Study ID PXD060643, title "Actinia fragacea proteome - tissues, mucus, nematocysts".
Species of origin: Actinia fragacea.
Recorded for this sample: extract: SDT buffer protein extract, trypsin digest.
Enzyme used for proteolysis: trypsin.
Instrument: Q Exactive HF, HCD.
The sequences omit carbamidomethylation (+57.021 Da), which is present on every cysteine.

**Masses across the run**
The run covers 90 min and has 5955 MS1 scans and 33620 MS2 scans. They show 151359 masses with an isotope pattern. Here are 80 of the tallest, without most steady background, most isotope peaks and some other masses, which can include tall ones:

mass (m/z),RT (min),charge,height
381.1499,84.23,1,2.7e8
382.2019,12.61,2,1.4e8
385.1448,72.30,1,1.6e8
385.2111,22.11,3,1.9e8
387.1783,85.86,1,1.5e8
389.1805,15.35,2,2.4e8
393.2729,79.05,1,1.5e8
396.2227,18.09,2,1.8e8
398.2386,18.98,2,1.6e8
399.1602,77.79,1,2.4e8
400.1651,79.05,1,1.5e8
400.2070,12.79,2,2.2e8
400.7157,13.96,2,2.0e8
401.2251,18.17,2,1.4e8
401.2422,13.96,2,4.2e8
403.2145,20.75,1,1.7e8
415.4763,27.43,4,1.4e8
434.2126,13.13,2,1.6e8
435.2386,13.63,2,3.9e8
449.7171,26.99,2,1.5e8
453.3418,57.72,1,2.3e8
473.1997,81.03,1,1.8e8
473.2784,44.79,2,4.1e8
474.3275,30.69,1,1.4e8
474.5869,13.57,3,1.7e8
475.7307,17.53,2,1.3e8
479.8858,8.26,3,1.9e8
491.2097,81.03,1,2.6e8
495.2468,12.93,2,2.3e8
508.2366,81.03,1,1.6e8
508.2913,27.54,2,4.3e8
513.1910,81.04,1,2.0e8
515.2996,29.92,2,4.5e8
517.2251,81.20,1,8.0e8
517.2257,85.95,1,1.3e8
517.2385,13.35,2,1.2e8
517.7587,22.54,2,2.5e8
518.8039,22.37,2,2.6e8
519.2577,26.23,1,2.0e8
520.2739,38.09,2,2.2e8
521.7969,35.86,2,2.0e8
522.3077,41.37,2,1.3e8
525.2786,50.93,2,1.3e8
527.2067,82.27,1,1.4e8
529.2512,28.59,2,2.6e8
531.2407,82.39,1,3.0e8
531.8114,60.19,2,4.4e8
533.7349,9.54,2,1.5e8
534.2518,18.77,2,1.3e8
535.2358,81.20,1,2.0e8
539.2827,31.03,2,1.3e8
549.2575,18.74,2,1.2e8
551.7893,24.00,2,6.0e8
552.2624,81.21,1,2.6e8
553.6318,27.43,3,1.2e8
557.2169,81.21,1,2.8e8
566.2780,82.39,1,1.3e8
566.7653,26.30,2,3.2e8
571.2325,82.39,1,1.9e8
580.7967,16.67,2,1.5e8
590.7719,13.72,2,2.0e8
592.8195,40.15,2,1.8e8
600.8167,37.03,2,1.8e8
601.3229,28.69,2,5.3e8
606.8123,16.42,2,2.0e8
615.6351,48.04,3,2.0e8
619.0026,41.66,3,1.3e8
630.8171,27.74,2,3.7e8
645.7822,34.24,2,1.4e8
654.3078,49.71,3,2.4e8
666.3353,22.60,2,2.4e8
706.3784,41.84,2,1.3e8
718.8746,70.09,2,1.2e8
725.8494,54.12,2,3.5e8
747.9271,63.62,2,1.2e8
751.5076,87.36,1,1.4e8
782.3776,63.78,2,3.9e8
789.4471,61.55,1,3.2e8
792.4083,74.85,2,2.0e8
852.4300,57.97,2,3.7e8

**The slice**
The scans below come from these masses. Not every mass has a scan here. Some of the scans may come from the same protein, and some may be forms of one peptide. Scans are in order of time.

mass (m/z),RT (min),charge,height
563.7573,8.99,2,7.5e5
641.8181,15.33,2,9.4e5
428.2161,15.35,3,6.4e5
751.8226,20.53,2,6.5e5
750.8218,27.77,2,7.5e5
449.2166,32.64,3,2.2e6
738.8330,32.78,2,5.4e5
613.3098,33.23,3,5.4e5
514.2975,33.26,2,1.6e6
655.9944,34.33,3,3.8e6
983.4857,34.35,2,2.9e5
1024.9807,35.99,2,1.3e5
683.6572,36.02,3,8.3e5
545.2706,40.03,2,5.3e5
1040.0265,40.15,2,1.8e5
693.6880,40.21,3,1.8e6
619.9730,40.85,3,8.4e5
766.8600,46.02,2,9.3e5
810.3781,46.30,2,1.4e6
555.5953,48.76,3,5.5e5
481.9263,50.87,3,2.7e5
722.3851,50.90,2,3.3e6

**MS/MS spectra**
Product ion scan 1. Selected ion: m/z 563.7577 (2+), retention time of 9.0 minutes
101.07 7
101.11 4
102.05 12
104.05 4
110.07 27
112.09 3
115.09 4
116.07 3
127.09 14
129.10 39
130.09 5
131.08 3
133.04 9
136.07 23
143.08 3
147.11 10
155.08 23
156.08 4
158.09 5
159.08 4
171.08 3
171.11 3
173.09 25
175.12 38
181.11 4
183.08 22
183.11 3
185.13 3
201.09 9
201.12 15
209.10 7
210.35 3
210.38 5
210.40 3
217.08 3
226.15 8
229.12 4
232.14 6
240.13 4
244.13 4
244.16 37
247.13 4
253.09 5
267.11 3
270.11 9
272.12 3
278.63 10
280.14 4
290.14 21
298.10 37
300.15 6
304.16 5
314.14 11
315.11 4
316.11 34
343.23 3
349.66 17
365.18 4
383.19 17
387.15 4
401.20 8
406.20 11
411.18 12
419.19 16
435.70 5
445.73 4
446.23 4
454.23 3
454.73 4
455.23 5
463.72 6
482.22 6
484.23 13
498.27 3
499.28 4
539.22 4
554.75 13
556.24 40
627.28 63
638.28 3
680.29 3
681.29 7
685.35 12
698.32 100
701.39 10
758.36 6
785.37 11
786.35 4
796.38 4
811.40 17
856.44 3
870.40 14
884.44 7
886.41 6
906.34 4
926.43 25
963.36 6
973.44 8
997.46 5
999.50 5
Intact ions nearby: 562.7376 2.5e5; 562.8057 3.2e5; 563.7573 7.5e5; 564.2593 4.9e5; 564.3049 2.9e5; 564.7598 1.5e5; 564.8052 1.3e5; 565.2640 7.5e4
Peak annotations: 175.12 = y1; 290.14 = y2; 419.19 = y3; 556.24 = y4; 627.28 = y5; 314.14 = y5++; 698.32 = y6; 349.66 = y6++; 811.40 = y7; 406.20 = y7++; 926.43 = y8; 463.72 = y8++; 997.46 = y9; 201.09 = b2; 316.11 = b3; 158.09 = y1-NH3; 539.22 = y4-NH3; 681.29 = y6-NH3; 183.08 = b2-H2O; 298.10 = b3-H2O; 411.18 = b4-H2O; 482.22 = b5-H2O; 102.05 = a1; 173.09 = a2; 554.75 = parent-H2O++; 115.09 = internal-AA-CO; 143.08 = internal-AA; 181.11 = internal-AH-CO; 185.13 = internal-IA; 201.12 = internal-DI-CO; 209.10 = internal-AH; 229.12 = internal-DI; 267.11 = internal-HE; 280.14 = internal-AAH; 300.15 = internal-ADI; 110.07 = Imm-H; 112.09 = Imm-R-NH3
Assignment: EADIAAHEDR
P(correct): 99%
Alternatives: -

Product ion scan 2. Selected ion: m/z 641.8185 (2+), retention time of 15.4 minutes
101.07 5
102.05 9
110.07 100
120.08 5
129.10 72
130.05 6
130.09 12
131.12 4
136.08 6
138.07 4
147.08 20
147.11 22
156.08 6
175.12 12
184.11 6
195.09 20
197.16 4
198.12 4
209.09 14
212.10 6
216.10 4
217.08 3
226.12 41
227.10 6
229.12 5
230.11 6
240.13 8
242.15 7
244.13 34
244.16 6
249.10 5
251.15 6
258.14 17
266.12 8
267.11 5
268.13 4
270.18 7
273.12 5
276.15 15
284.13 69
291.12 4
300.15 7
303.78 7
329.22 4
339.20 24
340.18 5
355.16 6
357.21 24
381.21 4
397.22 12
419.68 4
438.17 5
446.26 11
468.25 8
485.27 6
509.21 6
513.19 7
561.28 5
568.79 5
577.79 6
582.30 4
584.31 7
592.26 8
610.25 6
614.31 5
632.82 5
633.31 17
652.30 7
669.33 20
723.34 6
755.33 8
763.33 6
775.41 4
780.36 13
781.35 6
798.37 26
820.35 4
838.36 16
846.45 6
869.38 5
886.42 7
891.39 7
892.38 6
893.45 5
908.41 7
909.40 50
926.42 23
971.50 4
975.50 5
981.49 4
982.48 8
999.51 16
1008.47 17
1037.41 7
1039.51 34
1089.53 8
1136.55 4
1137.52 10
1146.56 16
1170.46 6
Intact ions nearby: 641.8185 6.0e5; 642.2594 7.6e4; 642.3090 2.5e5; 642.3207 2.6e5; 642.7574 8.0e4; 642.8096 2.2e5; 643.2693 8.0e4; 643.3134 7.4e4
Peak annotations: 147.08 = y1; 284.13 = y2; 397.22 = y3; 468.25 = y4; 582.30 = y5; 669.33 = y6; 798.37 = y7; 926.42 = y8; 1039.51 = y9; 584.31 = y10++; 244.13 = b2; 357.21 = b3; 485.27 = b4; 614.31 = b5; 886.42 = b8; 999.51 = b9; 1136.55 = b10; 568.79 = b10++; 130.05 = y1-NH3; 266.12 = y2-H2O; 267.11 = y2-NH3; 652.30 = y6-NH3; 780.36 = y7-H2O; 781.35 = y7-NH3; 908.41 = y8-H2O; 909.40 = y8-NH3; 226.12 = b2-H2O; 227.10 = b2-NH3; 339.20 = b3-H2O; 340.18 = b3-NH3; 981.49 = b9-H2O; 982.48 = b9-NH3; 329.22 = a3; 971.50 = a9; 632.82 = parent-H2O++; 633.31 = parent-NH3++; 217.08 = internal-ES; 242.15 = internal-LQ; 251.15 = internal-LH; 273.12 = internal-SNA; 101.07 = Imm-Q; 102.05 = Imm-E; 110.07 = Imm-H
Assignment: DKLQESNALHQ
P(correct): 99%
Alternatives: -

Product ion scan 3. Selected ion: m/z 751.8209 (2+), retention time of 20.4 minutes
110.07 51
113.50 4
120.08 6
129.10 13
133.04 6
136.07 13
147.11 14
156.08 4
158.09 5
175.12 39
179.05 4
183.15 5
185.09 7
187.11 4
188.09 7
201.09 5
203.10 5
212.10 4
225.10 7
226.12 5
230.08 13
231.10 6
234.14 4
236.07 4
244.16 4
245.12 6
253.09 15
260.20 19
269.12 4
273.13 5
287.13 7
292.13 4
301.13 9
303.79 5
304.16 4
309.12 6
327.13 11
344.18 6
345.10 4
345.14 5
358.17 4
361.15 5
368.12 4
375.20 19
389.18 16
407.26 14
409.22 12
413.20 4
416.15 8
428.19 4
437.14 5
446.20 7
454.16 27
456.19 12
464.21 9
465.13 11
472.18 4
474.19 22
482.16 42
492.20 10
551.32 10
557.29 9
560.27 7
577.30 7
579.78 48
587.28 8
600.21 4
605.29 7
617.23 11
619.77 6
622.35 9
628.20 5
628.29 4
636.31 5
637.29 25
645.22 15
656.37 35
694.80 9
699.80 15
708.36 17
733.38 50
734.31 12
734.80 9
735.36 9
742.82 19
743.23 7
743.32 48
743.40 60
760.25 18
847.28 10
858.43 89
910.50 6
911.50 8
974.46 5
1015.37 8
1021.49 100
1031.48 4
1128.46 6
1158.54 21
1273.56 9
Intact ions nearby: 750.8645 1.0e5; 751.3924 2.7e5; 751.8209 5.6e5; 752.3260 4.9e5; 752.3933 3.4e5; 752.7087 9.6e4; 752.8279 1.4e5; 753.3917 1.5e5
Peak annotations: 175.12 = y1; 304.16 = y2; 375.20 = y3; 656.37 = y6; 743.40 = y7; 858.43 = y8; 1021.49 = y9; 1158.54 = y10; 579.78 = y10++; 1273.56 = y11; 637.29 = y11++; 694.80 = y12++; 230.08 = b2; 345.10 = b3; 482.16 = b4; 645.22 = b5; 760.25 = b6; 847.28 = b7; 1015.37 = b9; 1128.46 = b10; 158.09 = y1-NH3; 287.13 = y2-NH3; 358.17 = y3-NH3; 628.29 = y11-H2O++; 465.13 = b4-NH3; 628.20 = b5-NH3; 743.23 = b6-NH3; 454.16 = a4; 617.23 = a5; 742.82 = parent-H2O++; 743.32 = parent-NH3++; 185.09 = internal-SP; 201.09 = internal-AE; 225.10 = internal-DH-CO; 253.09 = internal-DH; 273.13 = internal-HY-CO; 301.13 = internal-HY; 368.12 = internal-DDH; 416.15 = internal-DHY; 110.07 = Imm-H; 136.07 = Imm-Y
Assignment: NDDHYDSPAIAER
P(correct): 90%
Alternatives: -

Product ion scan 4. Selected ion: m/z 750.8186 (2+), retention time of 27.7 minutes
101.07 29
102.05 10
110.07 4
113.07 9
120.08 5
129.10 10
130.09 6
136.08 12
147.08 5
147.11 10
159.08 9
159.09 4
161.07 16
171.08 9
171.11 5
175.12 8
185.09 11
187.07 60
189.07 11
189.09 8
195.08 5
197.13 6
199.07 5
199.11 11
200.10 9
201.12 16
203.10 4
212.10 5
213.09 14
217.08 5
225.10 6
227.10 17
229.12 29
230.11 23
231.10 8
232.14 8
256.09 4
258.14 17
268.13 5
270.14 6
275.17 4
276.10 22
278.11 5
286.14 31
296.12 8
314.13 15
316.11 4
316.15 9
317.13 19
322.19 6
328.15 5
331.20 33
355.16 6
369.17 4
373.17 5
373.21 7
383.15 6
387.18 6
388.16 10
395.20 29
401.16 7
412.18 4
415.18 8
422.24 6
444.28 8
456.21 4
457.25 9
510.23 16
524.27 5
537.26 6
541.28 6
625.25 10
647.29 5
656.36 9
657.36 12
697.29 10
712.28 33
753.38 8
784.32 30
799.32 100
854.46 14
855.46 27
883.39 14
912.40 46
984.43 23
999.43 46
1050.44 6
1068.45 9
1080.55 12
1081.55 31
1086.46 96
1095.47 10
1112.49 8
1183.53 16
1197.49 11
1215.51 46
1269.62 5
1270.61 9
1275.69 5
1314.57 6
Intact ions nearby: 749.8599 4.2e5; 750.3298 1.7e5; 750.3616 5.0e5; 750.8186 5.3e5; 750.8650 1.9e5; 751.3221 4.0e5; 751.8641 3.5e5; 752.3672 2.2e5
Peak annotations: 175.12 = y1; 232.14 = y2; 395.20 = y3; 510.23 = y4; 625.25 = y5; 712.28 = y6; 799.32 = y7; 912.40 = y8; 999.43 = y9; 1086.46 = y10; 1215.51 = y11; 1314.57 = y12; 187.07 = b2; 286.14 = b3; 415.18 = b4; 1068.45 = y10-H2O; 1197.49 = y11-H2O; 268.13 = b3-H2O; 159.08 = a2; 258.14 = a3; 387.18 = a4; 189.09 = internal-ES-CO; 199.07 = internal-ES-H2O; 201.12 = internal-SL; 217.08 = internal-ES; 229.12 = internal-EV; 316.15 = internal-VES; 102.05 = Imm-E; 136.08 = Imm-Y
Assignment: GEVESSLSSDDYGR
P(correct): 90%
Alternatives: -

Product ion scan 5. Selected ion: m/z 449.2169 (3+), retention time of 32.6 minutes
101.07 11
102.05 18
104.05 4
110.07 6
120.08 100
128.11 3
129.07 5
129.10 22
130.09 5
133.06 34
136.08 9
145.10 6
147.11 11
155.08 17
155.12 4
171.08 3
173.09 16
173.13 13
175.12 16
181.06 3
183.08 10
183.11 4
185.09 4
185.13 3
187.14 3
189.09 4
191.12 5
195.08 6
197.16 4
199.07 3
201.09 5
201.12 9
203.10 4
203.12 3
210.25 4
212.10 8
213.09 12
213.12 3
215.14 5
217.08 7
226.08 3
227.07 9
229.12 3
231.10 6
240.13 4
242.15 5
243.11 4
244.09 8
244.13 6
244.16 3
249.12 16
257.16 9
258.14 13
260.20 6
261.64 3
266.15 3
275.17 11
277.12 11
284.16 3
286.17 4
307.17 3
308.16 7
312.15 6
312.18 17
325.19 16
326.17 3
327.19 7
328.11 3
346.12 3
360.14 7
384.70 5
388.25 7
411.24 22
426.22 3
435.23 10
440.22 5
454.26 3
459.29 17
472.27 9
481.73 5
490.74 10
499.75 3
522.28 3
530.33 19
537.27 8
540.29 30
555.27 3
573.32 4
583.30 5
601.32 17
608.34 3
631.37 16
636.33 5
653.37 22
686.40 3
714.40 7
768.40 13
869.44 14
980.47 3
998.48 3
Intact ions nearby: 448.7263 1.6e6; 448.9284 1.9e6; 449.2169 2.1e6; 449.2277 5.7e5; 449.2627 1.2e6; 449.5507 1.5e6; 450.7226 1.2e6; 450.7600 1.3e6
Peak annotations: 175.12 = y1; 312.18 = y2; 411.24 = y3; 540.29 = y4; 653.37 = y5; 327.19 = y5++; 768.40 = y6; 384.70 = y6++; 869.44 = y7; 435.23 = y7++; 998.48 = y8; 499.75 = y8++; 201.09 = b2; 522.28 = y4-H2O; 261.64 = y4-H2O++; 426.22 = y7-H2O++; 980.47 = y8-H2O; 490.74 = y8-H2O++; 183.08 = b2-H2O; 102.05 = a1; 173.09 = a2; 328.11 = internal-ETD-H2O; 346.12 = internal-ETD; 110.07 = Imm-H; 120.08 = Imm-F
Assignment: EAFETDLEVHR
P(correct): 99%
Alternatives: -

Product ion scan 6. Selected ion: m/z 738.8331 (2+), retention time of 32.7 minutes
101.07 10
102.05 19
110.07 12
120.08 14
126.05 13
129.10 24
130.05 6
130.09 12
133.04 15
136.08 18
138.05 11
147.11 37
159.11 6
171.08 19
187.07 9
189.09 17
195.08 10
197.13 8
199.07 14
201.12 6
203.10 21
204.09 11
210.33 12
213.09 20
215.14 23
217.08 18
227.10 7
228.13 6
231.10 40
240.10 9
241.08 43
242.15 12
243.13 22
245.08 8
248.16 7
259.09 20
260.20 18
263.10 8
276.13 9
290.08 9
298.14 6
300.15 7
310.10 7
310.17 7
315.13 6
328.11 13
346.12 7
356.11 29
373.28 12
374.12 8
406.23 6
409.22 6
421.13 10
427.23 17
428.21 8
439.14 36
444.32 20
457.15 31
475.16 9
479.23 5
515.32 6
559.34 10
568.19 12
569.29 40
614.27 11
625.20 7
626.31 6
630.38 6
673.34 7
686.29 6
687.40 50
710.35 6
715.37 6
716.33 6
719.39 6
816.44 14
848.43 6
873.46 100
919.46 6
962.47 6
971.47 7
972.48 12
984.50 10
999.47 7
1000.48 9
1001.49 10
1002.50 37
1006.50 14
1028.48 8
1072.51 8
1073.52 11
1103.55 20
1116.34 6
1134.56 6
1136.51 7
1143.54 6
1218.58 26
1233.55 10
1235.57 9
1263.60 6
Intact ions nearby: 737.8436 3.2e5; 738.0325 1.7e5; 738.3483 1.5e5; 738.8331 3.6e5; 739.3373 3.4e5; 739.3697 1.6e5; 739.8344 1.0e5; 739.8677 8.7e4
Peak annotations: 147.11 = y1; 260.20 = y2; 373.28 = y3; 444.32 = y4; 559.34 = y5; 630.38 = y6; 687.40 = y7; 816.44 = y8; 873.46 = y9; 1002.50 = y10; 1103.55 = y11; 1218.58 = y12; 259.09 = b2; 374.12 = b3; 475.16 = b4; 129.10 = y1-H2O; 130.09 = y1-NH3; 984.50 = y10-H2O; 241.08 = b2-H2O; 356.11 = b3-H2O; 457.15 = b4-H2O; 102.05 = a1; 231.10 = a2; 346.12 = a3; 187.07 = internal-EG; 189.09 = internal-DT-CO; 199.07 = internal-DT-H2O; 217.08 = internal-DT; 245.08 = internal-ED; 300.15 = internal-DAL; 315.13 = internal-GEGA
Assignment: EEDTEGEGADALIK
P(correct): 99%
Alternatives: -

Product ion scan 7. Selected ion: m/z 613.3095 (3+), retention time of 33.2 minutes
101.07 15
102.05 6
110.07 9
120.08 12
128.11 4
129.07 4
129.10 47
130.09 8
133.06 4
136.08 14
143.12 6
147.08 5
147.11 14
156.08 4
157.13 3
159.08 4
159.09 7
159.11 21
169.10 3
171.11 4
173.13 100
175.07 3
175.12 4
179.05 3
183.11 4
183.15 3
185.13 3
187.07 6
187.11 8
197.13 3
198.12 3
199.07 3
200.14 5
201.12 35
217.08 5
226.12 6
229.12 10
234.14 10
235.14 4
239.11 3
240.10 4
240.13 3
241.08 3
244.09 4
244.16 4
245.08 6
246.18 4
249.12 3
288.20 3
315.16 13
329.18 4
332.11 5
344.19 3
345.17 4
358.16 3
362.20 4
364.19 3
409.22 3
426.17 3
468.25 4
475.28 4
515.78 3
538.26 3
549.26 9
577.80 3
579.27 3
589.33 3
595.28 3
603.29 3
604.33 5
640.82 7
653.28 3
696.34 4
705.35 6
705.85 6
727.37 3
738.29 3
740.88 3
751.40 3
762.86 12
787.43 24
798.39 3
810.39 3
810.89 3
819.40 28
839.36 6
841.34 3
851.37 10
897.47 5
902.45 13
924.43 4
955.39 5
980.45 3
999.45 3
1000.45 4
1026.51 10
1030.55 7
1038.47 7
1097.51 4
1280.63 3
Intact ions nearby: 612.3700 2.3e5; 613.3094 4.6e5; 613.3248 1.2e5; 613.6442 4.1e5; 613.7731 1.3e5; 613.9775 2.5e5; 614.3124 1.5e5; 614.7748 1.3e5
Peak annotations: 147.11 = y1; 234.14 = y2; 362.20 = y3; 475.28 = y4; 589.33 = y5; 787.43 = y7; 902.45 = y8; 1030.55 = y9; 515.78 = y9++; 1280.63 = y11; 640.82 = y11++; 705.35 = y12++; 762.86 = y13++; 819.40 = y14++; 201.12 = b2; 129.10 = y1-H2O; 130.09 = y1-NH3; 344.19 = y3-H2O; 345.17 = y3-NH3; 696.34 = y12-H2O++; 810.39 = y14-H2O++; 810.89 = y14-NH3++; 183.11 = b2-H2O; 173.13 = a2; 199.07 = internal-ES-H2O; 217.08 = internal-ES; 229.12 = internal-LD; 245.08 = internal-DE; 329.18 = internal-TNL; 332.11 = internal-DES; 358.16 = internal-LDE; 101.07 = Imm-Q; 102.05 = Imm-E; 136.08 = Imm-Y; 705.85 = y12++ isotope
Assignment: TVLDESYKDPTNLQSK
P(correct): 99%
Alternatives: -

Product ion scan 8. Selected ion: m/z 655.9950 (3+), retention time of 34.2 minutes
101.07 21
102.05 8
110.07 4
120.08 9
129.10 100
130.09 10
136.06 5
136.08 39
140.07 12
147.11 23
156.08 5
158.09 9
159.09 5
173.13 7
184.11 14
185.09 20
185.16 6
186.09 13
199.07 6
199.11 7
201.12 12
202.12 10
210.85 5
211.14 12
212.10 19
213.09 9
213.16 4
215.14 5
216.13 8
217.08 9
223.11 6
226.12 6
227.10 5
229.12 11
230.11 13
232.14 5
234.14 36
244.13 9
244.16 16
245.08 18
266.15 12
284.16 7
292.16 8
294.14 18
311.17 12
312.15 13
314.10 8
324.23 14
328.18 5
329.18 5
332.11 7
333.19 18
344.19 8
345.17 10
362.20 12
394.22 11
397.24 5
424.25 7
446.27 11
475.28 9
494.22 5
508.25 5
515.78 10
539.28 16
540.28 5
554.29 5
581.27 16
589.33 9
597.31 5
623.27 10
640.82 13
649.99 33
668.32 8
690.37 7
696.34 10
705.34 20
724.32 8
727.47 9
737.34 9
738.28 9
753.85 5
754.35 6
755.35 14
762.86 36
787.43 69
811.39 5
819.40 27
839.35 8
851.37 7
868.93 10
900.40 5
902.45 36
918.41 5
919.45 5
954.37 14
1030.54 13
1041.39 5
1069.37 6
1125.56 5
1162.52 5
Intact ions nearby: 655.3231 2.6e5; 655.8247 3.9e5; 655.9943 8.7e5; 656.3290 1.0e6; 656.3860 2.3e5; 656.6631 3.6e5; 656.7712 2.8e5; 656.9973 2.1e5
Compared with scan 7, this peptide measures about 128.06 Da heavier. Shared peaks include that scan's y7, y8, y9, y9++, y11++, y12++, y13++ and y14++. Shifted by that mass: that scan's b2 to 329.18 (b3 here).
Peak annotations: 147.11 = y1; 234.14 = y2; 362.20 = y3; 475.28 = y4; 589.33 = y5; 690.37 = y6; 787.43 = y7; 394.22 = y7++; 902.45 = y8; 1030.54 = y9; 515.78 = y9++; 597.31 = y10++; 640.82 = y11++; 705.34 = y12++; 762.86 = y13++; 819.40 = y14++; 868.93 = y15++; 919.45 = y16++; 230.11 = b2; 329.18 = b3; 129.10 = y1-H2O; 130.09 = y1-NH3; 216.13 = y2-H2O; 344.19 = y3-H2O; 345.17 = y3-NH3; 696.34 = y12-H2O++; 753.85 = y13-H2O++; 754.35 = y13-NH3++; 212.10 = b2-H2O; 213.09 = b2-NH3; 311.17 = b3-H2O; 312.15 = b3-NH3; 424.25 = b4-H2O; 539.28 = b5-H2O; 668.32 = b6-H2O; 755.35 = b7-H2O; 918.41 = b8-H2O; 1162.52 = b10-NH3; 581.27 = b10-H2O++; 737.34 = b13-H2O++; 101.07 = a1; 202.12 = a2; 649.99 = parent-H2O+++; 173.13 = internal-TV-CO; 185.16 = internal-VL-CO; 199.07 = internal-ES-H2O; 199.11 = internal-PT; 201.12 = internal-TV; 213.16 = internal-VL; 217.08 = internal-ES; 229.12 = internal-LD; 244.13 = internal-KD; 245.08 = internal-DE; 292.16 = internal-YK; 314.10 = internal-DES-H2O; 328.18 = internal-VLD; 332.11 = internal-DES; 494.22 = internal-SYKD; 554.29 = internal-PTNLQ; 102.05 = Imm-E; 136.08 = Imm-Y
Assignment: QTVLDESYKDPTNLQSK
P(correct): 99%
Alternatives: -

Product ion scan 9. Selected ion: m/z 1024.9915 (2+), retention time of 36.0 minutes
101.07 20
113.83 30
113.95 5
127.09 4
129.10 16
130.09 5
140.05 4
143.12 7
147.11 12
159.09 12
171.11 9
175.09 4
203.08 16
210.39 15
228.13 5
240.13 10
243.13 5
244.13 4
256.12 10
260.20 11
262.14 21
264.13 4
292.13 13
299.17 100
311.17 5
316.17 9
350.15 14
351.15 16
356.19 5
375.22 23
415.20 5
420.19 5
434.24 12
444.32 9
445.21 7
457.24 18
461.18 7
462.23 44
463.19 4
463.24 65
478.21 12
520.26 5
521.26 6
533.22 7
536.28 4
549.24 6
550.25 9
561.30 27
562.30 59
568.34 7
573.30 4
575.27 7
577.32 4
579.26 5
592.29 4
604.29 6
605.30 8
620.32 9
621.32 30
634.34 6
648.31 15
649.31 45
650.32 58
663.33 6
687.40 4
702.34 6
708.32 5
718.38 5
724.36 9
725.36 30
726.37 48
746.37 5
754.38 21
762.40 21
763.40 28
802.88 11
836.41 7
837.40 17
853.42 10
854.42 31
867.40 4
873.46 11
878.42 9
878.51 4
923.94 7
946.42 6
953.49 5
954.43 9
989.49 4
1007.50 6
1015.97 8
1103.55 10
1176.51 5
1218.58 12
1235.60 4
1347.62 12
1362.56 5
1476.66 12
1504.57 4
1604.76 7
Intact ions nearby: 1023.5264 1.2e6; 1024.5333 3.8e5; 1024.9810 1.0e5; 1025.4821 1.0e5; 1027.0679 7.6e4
Compared with scan 6, the neutral mass is about 572.32 Da heavier. Recurring here: that scan's y1, y2, y4, y7, y9, y11 and y12. Moved by the same mass: that scan's b3 to 946.42 (b8 here).
Peak annotations: 147.11 = y1; 260.20 = y2; 444.32 = y4; 687.40 = y7; 873.46 = y9; 1103.55 = y11; 1218.58 = y12; 1347.62 = y13; 1476.66 = y14; 1604.76 = y15; 802.88 = y15++; 867.40 = y16++; 923.94 = y17++; 203.08 = b2; 316.17 = b3; 445.21 = b4; 573.30 = b5; 702.34 = b6; 946.42 = b8; 1176.51 = b10; 1362.56 = b12; 129.10 = y1-H2O; 130.09 = y1-NH3; 175.09 = a2; 1015.97 = parent-H2O++
Assignment: AMIEKEEDTEGEGADALIK
P(correct): 90%
Alternatives: -

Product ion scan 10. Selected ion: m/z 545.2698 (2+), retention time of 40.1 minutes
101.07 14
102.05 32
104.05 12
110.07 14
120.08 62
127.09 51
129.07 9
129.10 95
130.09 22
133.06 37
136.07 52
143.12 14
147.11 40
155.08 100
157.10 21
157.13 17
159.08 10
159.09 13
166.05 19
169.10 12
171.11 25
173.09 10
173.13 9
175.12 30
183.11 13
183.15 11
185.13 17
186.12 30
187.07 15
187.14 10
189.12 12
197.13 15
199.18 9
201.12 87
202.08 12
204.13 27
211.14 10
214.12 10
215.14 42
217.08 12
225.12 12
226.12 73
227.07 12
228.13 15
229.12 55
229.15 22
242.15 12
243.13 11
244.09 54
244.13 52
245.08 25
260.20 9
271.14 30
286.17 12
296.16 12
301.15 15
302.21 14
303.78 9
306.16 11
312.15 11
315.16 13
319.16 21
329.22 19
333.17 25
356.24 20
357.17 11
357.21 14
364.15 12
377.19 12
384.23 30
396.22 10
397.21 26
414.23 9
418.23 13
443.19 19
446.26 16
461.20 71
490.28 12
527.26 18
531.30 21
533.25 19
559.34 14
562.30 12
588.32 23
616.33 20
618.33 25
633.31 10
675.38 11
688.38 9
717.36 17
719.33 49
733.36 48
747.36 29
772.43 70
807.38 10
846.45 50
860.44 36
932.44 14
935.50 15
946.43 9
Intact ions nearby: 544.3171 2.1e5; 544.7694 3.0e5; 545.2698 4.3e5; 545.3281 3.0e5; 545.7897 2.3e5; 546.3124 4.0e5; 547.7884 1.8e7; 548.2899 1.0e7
Peak annotations: 175.12 = y1; 306.16 = y2; 377.19 = y3; 490.28 = y4; 618.33 = y5; 733.36 = y6; 846.45 = y7; 244.09 = b2; 357.17 = b3; 227.07 = b2-NH3; 101.07 = Imm-Q; 104.05 = Imm-M
Assignment: DQLDQLAMR
P(correct): 90%
Alternatives: -

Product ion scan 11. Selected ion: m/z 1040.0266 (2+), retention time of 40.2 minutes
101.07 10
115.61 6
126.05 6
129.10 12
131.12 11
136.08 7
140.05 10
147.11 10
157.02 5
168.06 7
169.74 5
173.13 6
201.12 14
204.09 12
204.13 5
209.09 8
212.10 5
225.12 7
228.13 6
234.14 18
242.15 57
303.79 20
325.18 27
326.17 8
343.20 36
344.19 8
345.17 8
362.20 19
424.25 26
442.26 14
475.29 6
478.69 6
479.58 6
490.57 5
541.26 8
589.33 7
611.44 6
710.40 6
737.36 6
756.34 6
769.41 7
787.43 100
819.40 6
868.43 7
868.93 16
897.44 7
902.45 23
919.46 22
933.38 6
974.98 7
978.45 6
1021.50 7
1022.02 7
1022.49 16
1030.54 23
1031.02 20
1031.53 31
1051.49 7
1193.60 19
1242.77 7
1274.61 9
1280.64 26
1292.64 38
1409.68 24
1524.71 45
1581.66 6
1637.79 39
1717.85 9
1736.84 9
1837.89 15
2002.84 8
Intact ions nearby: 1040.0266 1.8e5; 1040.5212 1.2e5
Relative to scan 8, the neutral mass is about 113.08 Da heavier. Recurring here: that scan's y4, y5, y7, y8, y9, y14++, y15++ and y16++. Moved by the same mass: that scan's b2 to 343.20 (b3 here), b3 to 442.26 (b4 here).
Peak annotations: 147.11 = y1; 234.14 = y2; 362.20 = y3; 475.29 = y4; 589.33 = y5; 787.43 = y7; 902.45 = y8; 1030.54 = y9; 1193.60 = y10; 1280.64 = y11; 1409.68 = y12; 1524.71 = y13; 1637.79 = y14; 819.40 = y14++; 1736.84 = y15; 868.93 = y15++; 1837.89 = y16; 919.46 = y16++; 242.15 = b2; 343.20 = b3; 442.26 = b4; 1292.64 = b11; 1717.85 = b15; 129.10 = y1-H2O; 344.19 = y3-H2O; 345.17 = y3-NH3; 769.41 = y7-H2O; 974.98 = y17-NH3++; 225.12 = b2-NH3; 325.18 = b3-H2O; 326.17 = b3-NH3; 424.25 = b4-H2O; 868.43 = b8-H2O; 1274.61 = b11-H2O; 737.36 = b13-NH3++; 1031.02 = parent-H2O++; 1031.53 = parent-NH3++; 173.13 = internal-TV-CO; 201.12 = internal-TV; 228.13 = internal-NL; 101.07 = Imm-Q; 136.08 = Imm-Y
Assignment: LQTVLDESYKDPTNLQSK
P(correct): 99%
Alternatives: -

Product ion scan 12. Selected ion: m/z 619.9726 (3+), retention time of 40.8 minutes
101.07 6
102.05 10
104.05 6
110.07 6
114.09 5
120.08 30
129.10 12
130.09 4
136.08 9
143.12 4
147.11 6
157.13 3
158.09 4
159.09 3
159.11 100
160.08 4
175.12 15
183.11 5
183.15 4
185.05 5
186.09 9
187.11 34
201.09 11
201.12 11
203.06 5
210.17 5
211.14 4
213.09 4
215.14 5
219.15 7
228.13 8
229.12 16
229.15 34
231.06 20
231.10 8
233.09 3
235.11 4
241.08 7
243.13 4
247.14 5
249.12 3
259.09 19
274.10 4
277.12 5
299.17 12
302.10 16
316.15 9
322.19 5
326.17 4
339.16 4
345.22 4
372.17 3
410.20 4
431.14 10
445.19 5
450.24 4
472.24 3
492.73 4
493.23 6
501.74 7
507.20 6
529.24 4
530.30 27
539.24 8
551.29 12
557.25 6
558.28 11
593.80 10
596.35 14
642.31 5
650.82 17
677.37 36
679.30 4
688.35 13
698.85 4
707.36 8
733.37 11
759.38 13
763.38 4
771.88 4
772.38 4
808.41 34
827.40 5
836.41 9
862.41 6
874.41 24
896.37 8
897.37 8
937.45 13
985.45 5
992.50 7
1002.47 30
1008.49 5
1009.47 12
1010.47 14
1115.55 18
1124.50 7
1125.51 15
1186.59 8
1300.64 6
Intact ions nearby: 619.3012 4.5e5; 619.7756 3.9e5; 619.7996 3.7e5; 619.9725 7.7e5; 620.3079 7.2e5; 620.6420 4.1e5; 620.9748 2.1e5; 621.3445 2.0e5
Peak annotations: 175.12 = y1; 322.19 = y2; 450.24 = y3; 551.29 = y4; 688.35 = y5; 759.38 = y6; 874.41 = y7; 1002.47 = y8; 501.74 = y8++; 1115.55 = y9; 1186.59 = y10; 593.80 = y10++; 1300.64 = y11; 650.82 = y11++; 707.36 = y12++; 771.88 = y13++; 836.41 = y14++; 187.11 = b2; 316.15 = b3; 445.19 = b4; 558.28 = b5; 158.09 = y1-NH3; 985.45 = y8-NH3; 492.73 = y8-H2O++; 493.23 = y8-NH3++; 642.31 = y11-NH3++; 698.85 = y12-NH3++; 827.40 = y14-H2O++; 159.11 = a2; 186.09 = internal-NA; 201.12 = internal-VE-CO; 215.14 = internal-EI-CO; 228.13 = internal-IN; 229.12 = internal-VE; 231.10 = internal-EE-CO; 241.08 = internal-EE-H2O; 243.13 = internal-EI; 259.09 = internal-EE; 299.17 = internal-INA; 372.17 = internal-EEI; 101.07 = Imm-Q; 102.05 = Imm-E; 110.07 = Imm-H; 120.08 = Imm-F; 772.38 = y13++ isotope
Assignment: SVEEINALQDAHTQFR
P(correct): 99%
Alternatives: -

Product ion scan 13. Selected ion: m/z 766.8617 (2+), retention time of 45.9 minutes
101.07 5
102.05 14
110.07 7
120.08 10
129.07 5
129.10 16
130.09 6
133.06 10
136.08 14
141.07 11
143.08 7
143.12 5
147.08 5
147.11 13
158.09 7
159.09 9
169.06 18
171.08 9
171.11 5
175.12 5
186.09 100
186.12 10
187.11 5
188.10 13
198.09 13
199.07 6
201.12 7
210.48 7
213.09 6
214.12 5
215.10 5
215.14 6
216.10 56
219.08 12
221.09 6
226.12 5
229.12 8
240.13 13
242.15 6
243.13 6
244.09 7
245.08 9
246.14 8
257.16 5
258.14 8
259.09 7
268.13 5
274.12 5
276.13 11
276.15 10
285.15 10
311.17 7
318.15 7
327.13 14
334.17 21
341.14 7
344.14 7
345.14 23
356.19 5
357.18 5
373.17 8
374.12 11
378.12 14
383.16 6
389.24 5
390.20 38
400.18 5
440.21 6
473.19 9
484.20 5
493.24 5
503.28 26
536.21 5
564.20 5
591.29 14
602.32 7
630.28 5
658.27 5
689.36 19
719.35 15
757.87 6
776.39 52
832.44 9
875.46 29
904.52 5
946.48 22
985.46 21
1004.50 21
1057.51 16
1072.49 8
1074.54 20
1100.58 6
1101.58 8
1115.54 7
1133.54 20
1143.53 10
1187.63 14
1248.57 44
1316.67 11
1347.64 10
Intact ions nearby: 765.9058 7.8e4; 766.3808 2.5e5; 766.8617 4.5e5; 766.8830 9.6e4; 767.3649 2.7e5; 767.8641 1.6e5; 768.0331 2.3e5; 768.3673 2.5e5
Peak annotations: 147.11 = y1; 276.15 = y2; 390.20 = y3; 503.28 = y4; 689.36 = y5; 776.39 = y6; 875.46 = y7; 1004.50 = y8; 1133.54 = y9; 1248.57 = y10; 1347.64 = y11; 186.09 = b2; 285.15 = b3; 400.18 = b4; 658.27 = b6; 1143.53 = b10; 129.10 = y1-H2O; 130.09 = y1-NH3; 258.14 = y2-H2O; 373.17 = y3-NH3; 1115.54 = y9-H2O; 169.06 = b2-NH3; 268.13 = b3-NH3; 383.16 = b4-NH3; 158.09 = a2; 257.16 = a3; 186.12 = internal-NV-CO; 187.11 = internal-VS; 201.12 = internal-EV-CO; 214.12 = internal-NV; 215.10 = internal-VD; 216.10 = internal-NE-CO; 229.12 = internal-EV; 244.09 = internal-NE; 245.08 = internal-DE; 259.09 = internal-EE; 274.12 = internal-SW; 344.14 = internal-VDE; 357.18 = internal-INE; 374.12 = internal-DEE; 473.19 = internal-VDEE; 102.05 = Imm-E; 159.09 = Imm-W
Assignment: ANVDEEVSWINEK
P(correct): 99%
Alternatives: -

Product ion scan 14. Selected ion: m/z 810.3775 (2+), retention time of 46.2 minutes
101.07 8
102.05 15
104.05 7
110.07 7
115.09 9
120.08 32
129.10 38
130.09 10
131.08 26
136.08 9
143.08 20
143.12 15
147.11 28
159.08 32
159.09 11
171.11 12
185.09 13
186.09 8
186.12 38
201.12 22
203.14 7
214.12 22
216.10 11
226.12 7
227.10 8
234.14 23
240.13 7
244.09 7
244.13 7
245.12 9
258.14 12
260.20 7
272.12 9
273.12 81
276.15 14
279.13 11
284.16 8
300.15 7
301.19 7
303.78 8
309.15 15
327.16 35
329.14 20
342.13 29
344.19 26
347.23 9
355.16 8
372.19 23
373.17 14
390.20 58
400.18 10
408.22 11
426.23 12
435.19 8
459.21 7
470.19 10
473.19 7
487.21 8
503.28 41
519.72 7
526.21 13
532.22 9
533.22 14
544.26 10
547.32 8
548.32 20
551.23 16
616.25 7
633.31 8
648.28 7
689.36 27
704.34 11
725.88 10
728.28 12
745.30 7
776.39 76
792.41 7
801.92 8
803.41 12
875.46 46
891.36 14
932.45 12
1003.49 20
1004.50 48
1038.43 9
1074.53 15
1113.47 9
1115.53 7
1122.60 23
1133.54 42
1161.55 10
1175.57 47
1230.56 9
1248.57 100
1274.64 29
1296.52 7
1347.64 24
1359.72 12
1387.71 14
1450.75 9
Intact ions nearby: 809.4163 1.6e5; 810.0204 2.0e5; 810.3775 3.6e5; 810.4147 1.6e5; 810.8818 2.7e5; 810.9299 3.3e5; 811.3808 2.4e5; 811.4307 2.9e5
Against scan 13, this peptide measures about 87.03 Da heavier. Recurring here: scan 13's y4, y5, y6, y7, y8, y9, y10 and y11. Shifted by that mass: scan 13's b2 to 273.12 (b3 here), b3 to 372.19 (b4 here), b4 to 487.21 (b5 here), b6 to 745.30 (b7 here), b10 to 1230.56 (b11 here).
Peak annotations: 147.11 = y1; 276.15 = y2; 390.20 = y3; 503.28 = y4; 689.36 = y5; 776.39 = y6; 875.46 = y7; 1004.50 = y8; 1133.54 = y9; 1248.57 = y10; 1347.64 = y11; 159.08 = b2; 273.12 = b3; 372.19 = b4; 487.21 = b5; 616.25 = b6; 745.30 = b7; 1230.56 = b11; 129.10 = y1-H2O; 130.09 = y1-NH3; 258.14 = y2-H2O; 373.17 = y3-NH3; 1115.53 = y9-H2O; 355.16 = b4-NH3; 470.19 = b5-NH3; 131.08 = a2; 245.12 = a3; 344.19 = a4; 186.09 = internal-AN; 186.12 = internal-NV-CO; 214.12 = internal-NV; 216.10 = internal-NE-CO; 244.09 = internal-NE; 329.14 = internal-NVD; 400.18 = internal-ANVD; 473.19 = internal-VDEE; 102.05 = Imm-E; 159.09 = Imm-W
Assignment: SANVDEEVSWINEK
P(correct): 99%
Alternatives: -

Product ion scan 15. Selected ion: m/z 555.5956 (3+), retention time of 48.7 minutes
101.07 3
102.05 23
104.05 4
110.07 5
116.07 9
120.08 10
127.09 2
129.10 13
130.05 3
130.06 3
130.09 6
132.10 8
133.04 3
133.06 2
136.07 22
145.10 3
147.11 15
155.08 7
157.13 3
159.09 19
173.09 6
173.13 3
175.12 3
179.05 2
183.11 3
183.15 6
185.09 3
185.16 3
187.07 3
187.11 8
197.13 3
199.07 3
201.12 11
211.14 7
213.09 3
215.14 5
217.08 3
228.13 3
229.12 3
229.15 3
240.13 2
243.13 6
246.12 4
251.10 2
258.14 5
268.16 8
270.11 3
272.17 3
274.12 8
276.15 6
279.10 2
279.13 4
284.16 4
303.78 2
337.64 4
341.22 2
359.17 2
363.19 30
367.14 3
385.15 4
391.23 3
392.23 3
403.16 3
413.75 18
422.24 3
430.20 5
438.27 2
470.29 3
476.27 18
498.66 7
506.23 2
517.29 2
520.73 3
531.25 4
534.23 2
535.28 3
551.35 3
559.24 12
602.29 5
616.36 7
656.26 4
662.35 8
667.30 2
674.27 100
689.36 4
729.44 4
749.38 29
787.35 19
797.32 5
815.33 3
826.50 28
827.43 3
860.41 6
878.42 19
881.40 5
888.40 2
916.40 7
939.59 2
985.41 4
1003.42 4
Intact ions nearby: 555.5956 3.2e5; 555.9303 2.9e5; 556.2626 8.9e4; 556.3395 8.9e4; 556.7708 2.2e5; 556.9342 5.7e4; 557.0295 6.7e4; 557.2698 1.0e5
Peak annotations: 147.11 = y1; 276.15 = y2; 363.19 = y3; 476.27 = y4; 662.35 = y5; 749.38 = y6; 878.42 = y7; 359.17 = b3; 430.20 = b4; 559.24 = b5; 674.27 = b6; 337.64 = b6++; 787.35 = b7; 916.40 = b8; 1003.42 = b9; 129.10 = y1-H2O; 130.09 = y1-NH3; 258.14 = y2-H2O; 173.09 = y3-H2O++; 860.41 = y7-H2O; 656.26 = b6-H2O; 985.41 = b9-H2O; 531.25 = a5; 888.40 = a8; 173.13 = internal-IS-CO; 183.11 = internal-IS-H2O; 187.07 = internal-DA; 199.07 = internal-ES-H2O; 201.12 = internal-IS; 215.14 = internal-IE-CO; 217.08 = internal-ES; 229.12 = internal-DI; 243.13 = internal-IE; 246.12 = internal-SW-CO; 274.12 = internal-SW; 385.15 = internal-ESW-H2O; 403.16 = internal-ESW; 102.05 = Imm-E; 159.09 = Imm-W
Assignment: SRDAEDIESWISEK
P(correct): 99%
Alternatives: -

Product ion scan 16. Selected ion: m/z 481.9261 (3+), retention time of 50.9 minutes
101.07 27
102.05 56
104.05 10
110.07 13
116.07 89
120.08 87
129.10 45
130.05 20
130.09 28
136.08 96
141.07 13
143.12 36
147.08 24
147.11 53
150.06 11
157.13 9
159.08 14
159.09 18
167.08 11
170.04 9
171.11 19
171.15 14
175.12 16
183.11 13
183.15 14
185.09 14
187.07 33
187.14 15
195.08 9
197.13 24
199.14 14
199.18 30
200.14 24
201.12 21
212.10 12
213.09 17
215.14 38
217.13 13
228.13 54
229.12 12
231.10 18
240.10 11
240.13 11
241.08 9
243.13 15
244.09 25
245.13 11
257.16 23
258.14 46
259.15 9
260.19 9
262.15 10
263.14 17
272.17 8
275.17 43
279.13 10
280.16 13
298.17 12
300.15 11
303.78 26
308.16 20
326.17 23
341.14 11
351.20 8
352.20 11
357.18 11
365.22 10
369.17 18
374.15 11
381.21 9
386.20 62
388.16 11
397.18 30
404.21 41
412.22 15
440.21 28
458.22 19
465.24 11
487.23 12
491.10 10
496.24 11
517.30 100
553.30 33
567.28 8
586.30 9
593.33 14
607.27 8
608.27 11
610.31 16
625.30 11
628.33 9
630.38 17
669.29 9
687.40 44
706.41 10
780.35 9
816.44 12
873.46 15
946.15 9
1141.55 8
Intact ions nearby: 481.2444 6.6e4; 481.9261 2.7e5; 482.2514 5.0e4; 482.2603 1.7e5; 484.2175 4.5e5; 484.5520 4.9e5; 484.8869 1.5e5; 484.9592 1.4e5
Peak annotations: 147.11 = y1; 275.17 = y2; 404.21 = y3; 517.30 = y4; 259.15 = y4++; 630.38 = y5; 687.40 = y6; 816.44 = y7; 873.46 = y8; 231.10 = b2; 458.22 = b4; 628.33 = b6; 129.10 = y1-H2O; 130.09 = y1-NH3; 257.16 = y2-H2O; 258.14 = y2-NH3; 386.20 = y3-H2O; 213.09 = b2-H2O; 326.17 = b3-H2O; 440.21 = b4-H2O; 553.30 = b5-H2O; 610.31 = b6-H2O; 102.05 = a1; 244.09 = internal-GEG; 300.15 = internal-LGE; 357.18 = internal-LGEG; 101.07 = Imm-Q
Assignment: ETINLGEGLIEQK
P(correct): 99%
Alternatives: -

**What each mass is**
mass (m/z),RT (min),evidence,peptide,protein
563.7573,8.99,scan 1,EADIAAHEDR,"Spectrin alpha chain, non-erythrocytic 1-like (A0A6P8J9G7)"
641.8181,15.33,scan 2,DKLQESNALHQ,"Spectrin alpha chain, non-erythrocytic 1-like (A0A6P8J9G7)"
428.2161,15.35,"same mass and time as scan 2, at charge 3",DKLQESNALHQ,"Spectrin alpha chain, non-erythrocytic 1-like (A0A6P8J9G7)"
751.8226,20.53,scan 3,NDDHYDSPAIAER,"Spectrin alpha chain, non-erythrocytic 1-like (A0A6P8J9G7)"
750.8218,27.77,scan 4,GEVESSLSSDDYGR,"Spectrin alpha chain, non-erythrocytic 1-like (A0A6P8J9G7)"
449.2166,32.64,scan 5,EAFETDLEVHR,"Spectrin alpha chain, non-erythrocytic 1-like (A0A6P8J9G7)"
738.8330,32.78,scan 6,EEDTEGEGADALIK,"Spectrin alpha chain, non-erythrocytic 1-like (A0A6P8J9G7)"
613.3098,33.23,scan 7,TVLDESYKDPTNLQSK,"Spectrin alpha chain, non-erythrocytic 1-like (A0A6P8J9G7)"
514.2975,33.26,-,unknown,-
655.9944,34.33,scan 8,QTVLDESYKDPTNLQSK,"Spectrin alpha chain, non-erythrocytic 1-like (A0A6P8J9G7)"
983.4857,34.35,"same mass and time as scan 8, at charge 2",QTVLDESYKDPTNLQSK,"Spectrin alpha chain, non-erythrocytic 1-like (A0A6P8J9G7)"
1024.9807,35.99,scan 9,AMIEKEEDTEGEGADALIK,"Spectrin alpha chain, non-erythrocytic 1-like (A0A6P8J9G7)"
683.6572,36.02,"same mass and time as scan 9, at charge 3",AMIEKEEDTEGEGADALIK,"Spectrin alpha chain, non-erythrocytic 1-like (A0A6P8J9G7)"
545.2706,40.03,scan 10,DQLDQLAMR,"Spectrin alpha chain, non-erythrocytic 1-like (A0A6P8J9G7)"
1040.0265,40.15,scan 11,LQTVLDESYKDPTNLQSK,"Spectrin alpha chain, non-erythrocytic 1-like (A0A6P8J9G7)"
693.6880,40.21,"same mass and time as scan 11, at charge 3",LQTVLDESYKDPTNLQSK,"Spectrin alpha chain, non-erythrocytic 1-like (A0A6P8J9G7)"
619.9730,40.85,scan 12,SVEEINALQDAHTQFR,"Spectrin alpha chain, non-erythrocytic 1-like (A0A6P8J9G7)"
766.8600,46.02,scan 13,ANVDEEVSWINEK,"Spectrin alpha chain, non-erythrocytic 1-like (A0A6P8J9G7)"
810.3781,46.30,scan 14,SANVDEEVSWINEK,"Spectrin alpha chain, non-erythrocytic 1-like (A0A6P8J9G7)"
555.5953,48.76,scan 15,SRDAEDIESWISEK,"Spectrin alpha chain, non-erythrocytic 1-like (A0A6P8J9G7)"
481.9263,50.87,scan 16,ETINLGEGLIEQK,"Spectrin alpha chain, non-erythrocytic 1-like (A0A6P8J9G7)"
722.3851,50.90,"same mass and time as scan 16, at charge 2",ETINLGEGLIEQK,"Spectrin alpha chain, non-erythrocytic 1-like (A0A6P8J9G7)"

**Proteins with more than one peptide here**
- Scans 1, 2, 3, 4, 5, 6, 7, 8, 9, 10, 11, 12, 13, 14, 15 and 16: 16 peptides of Spectrin alpha chain, non-erythrocytic 1-like (LOC116308157, A0A6P8J9G7, Actinia tenebrosa). These scans cover residues 1413-1431, 1459-1471, 1503-1534, 1554-1566, 1621-1634, 1650-1659, 1704-1714, 1822-1835, 1859-1869, 2068-2083 and 2235-2243 of its 2414 residues.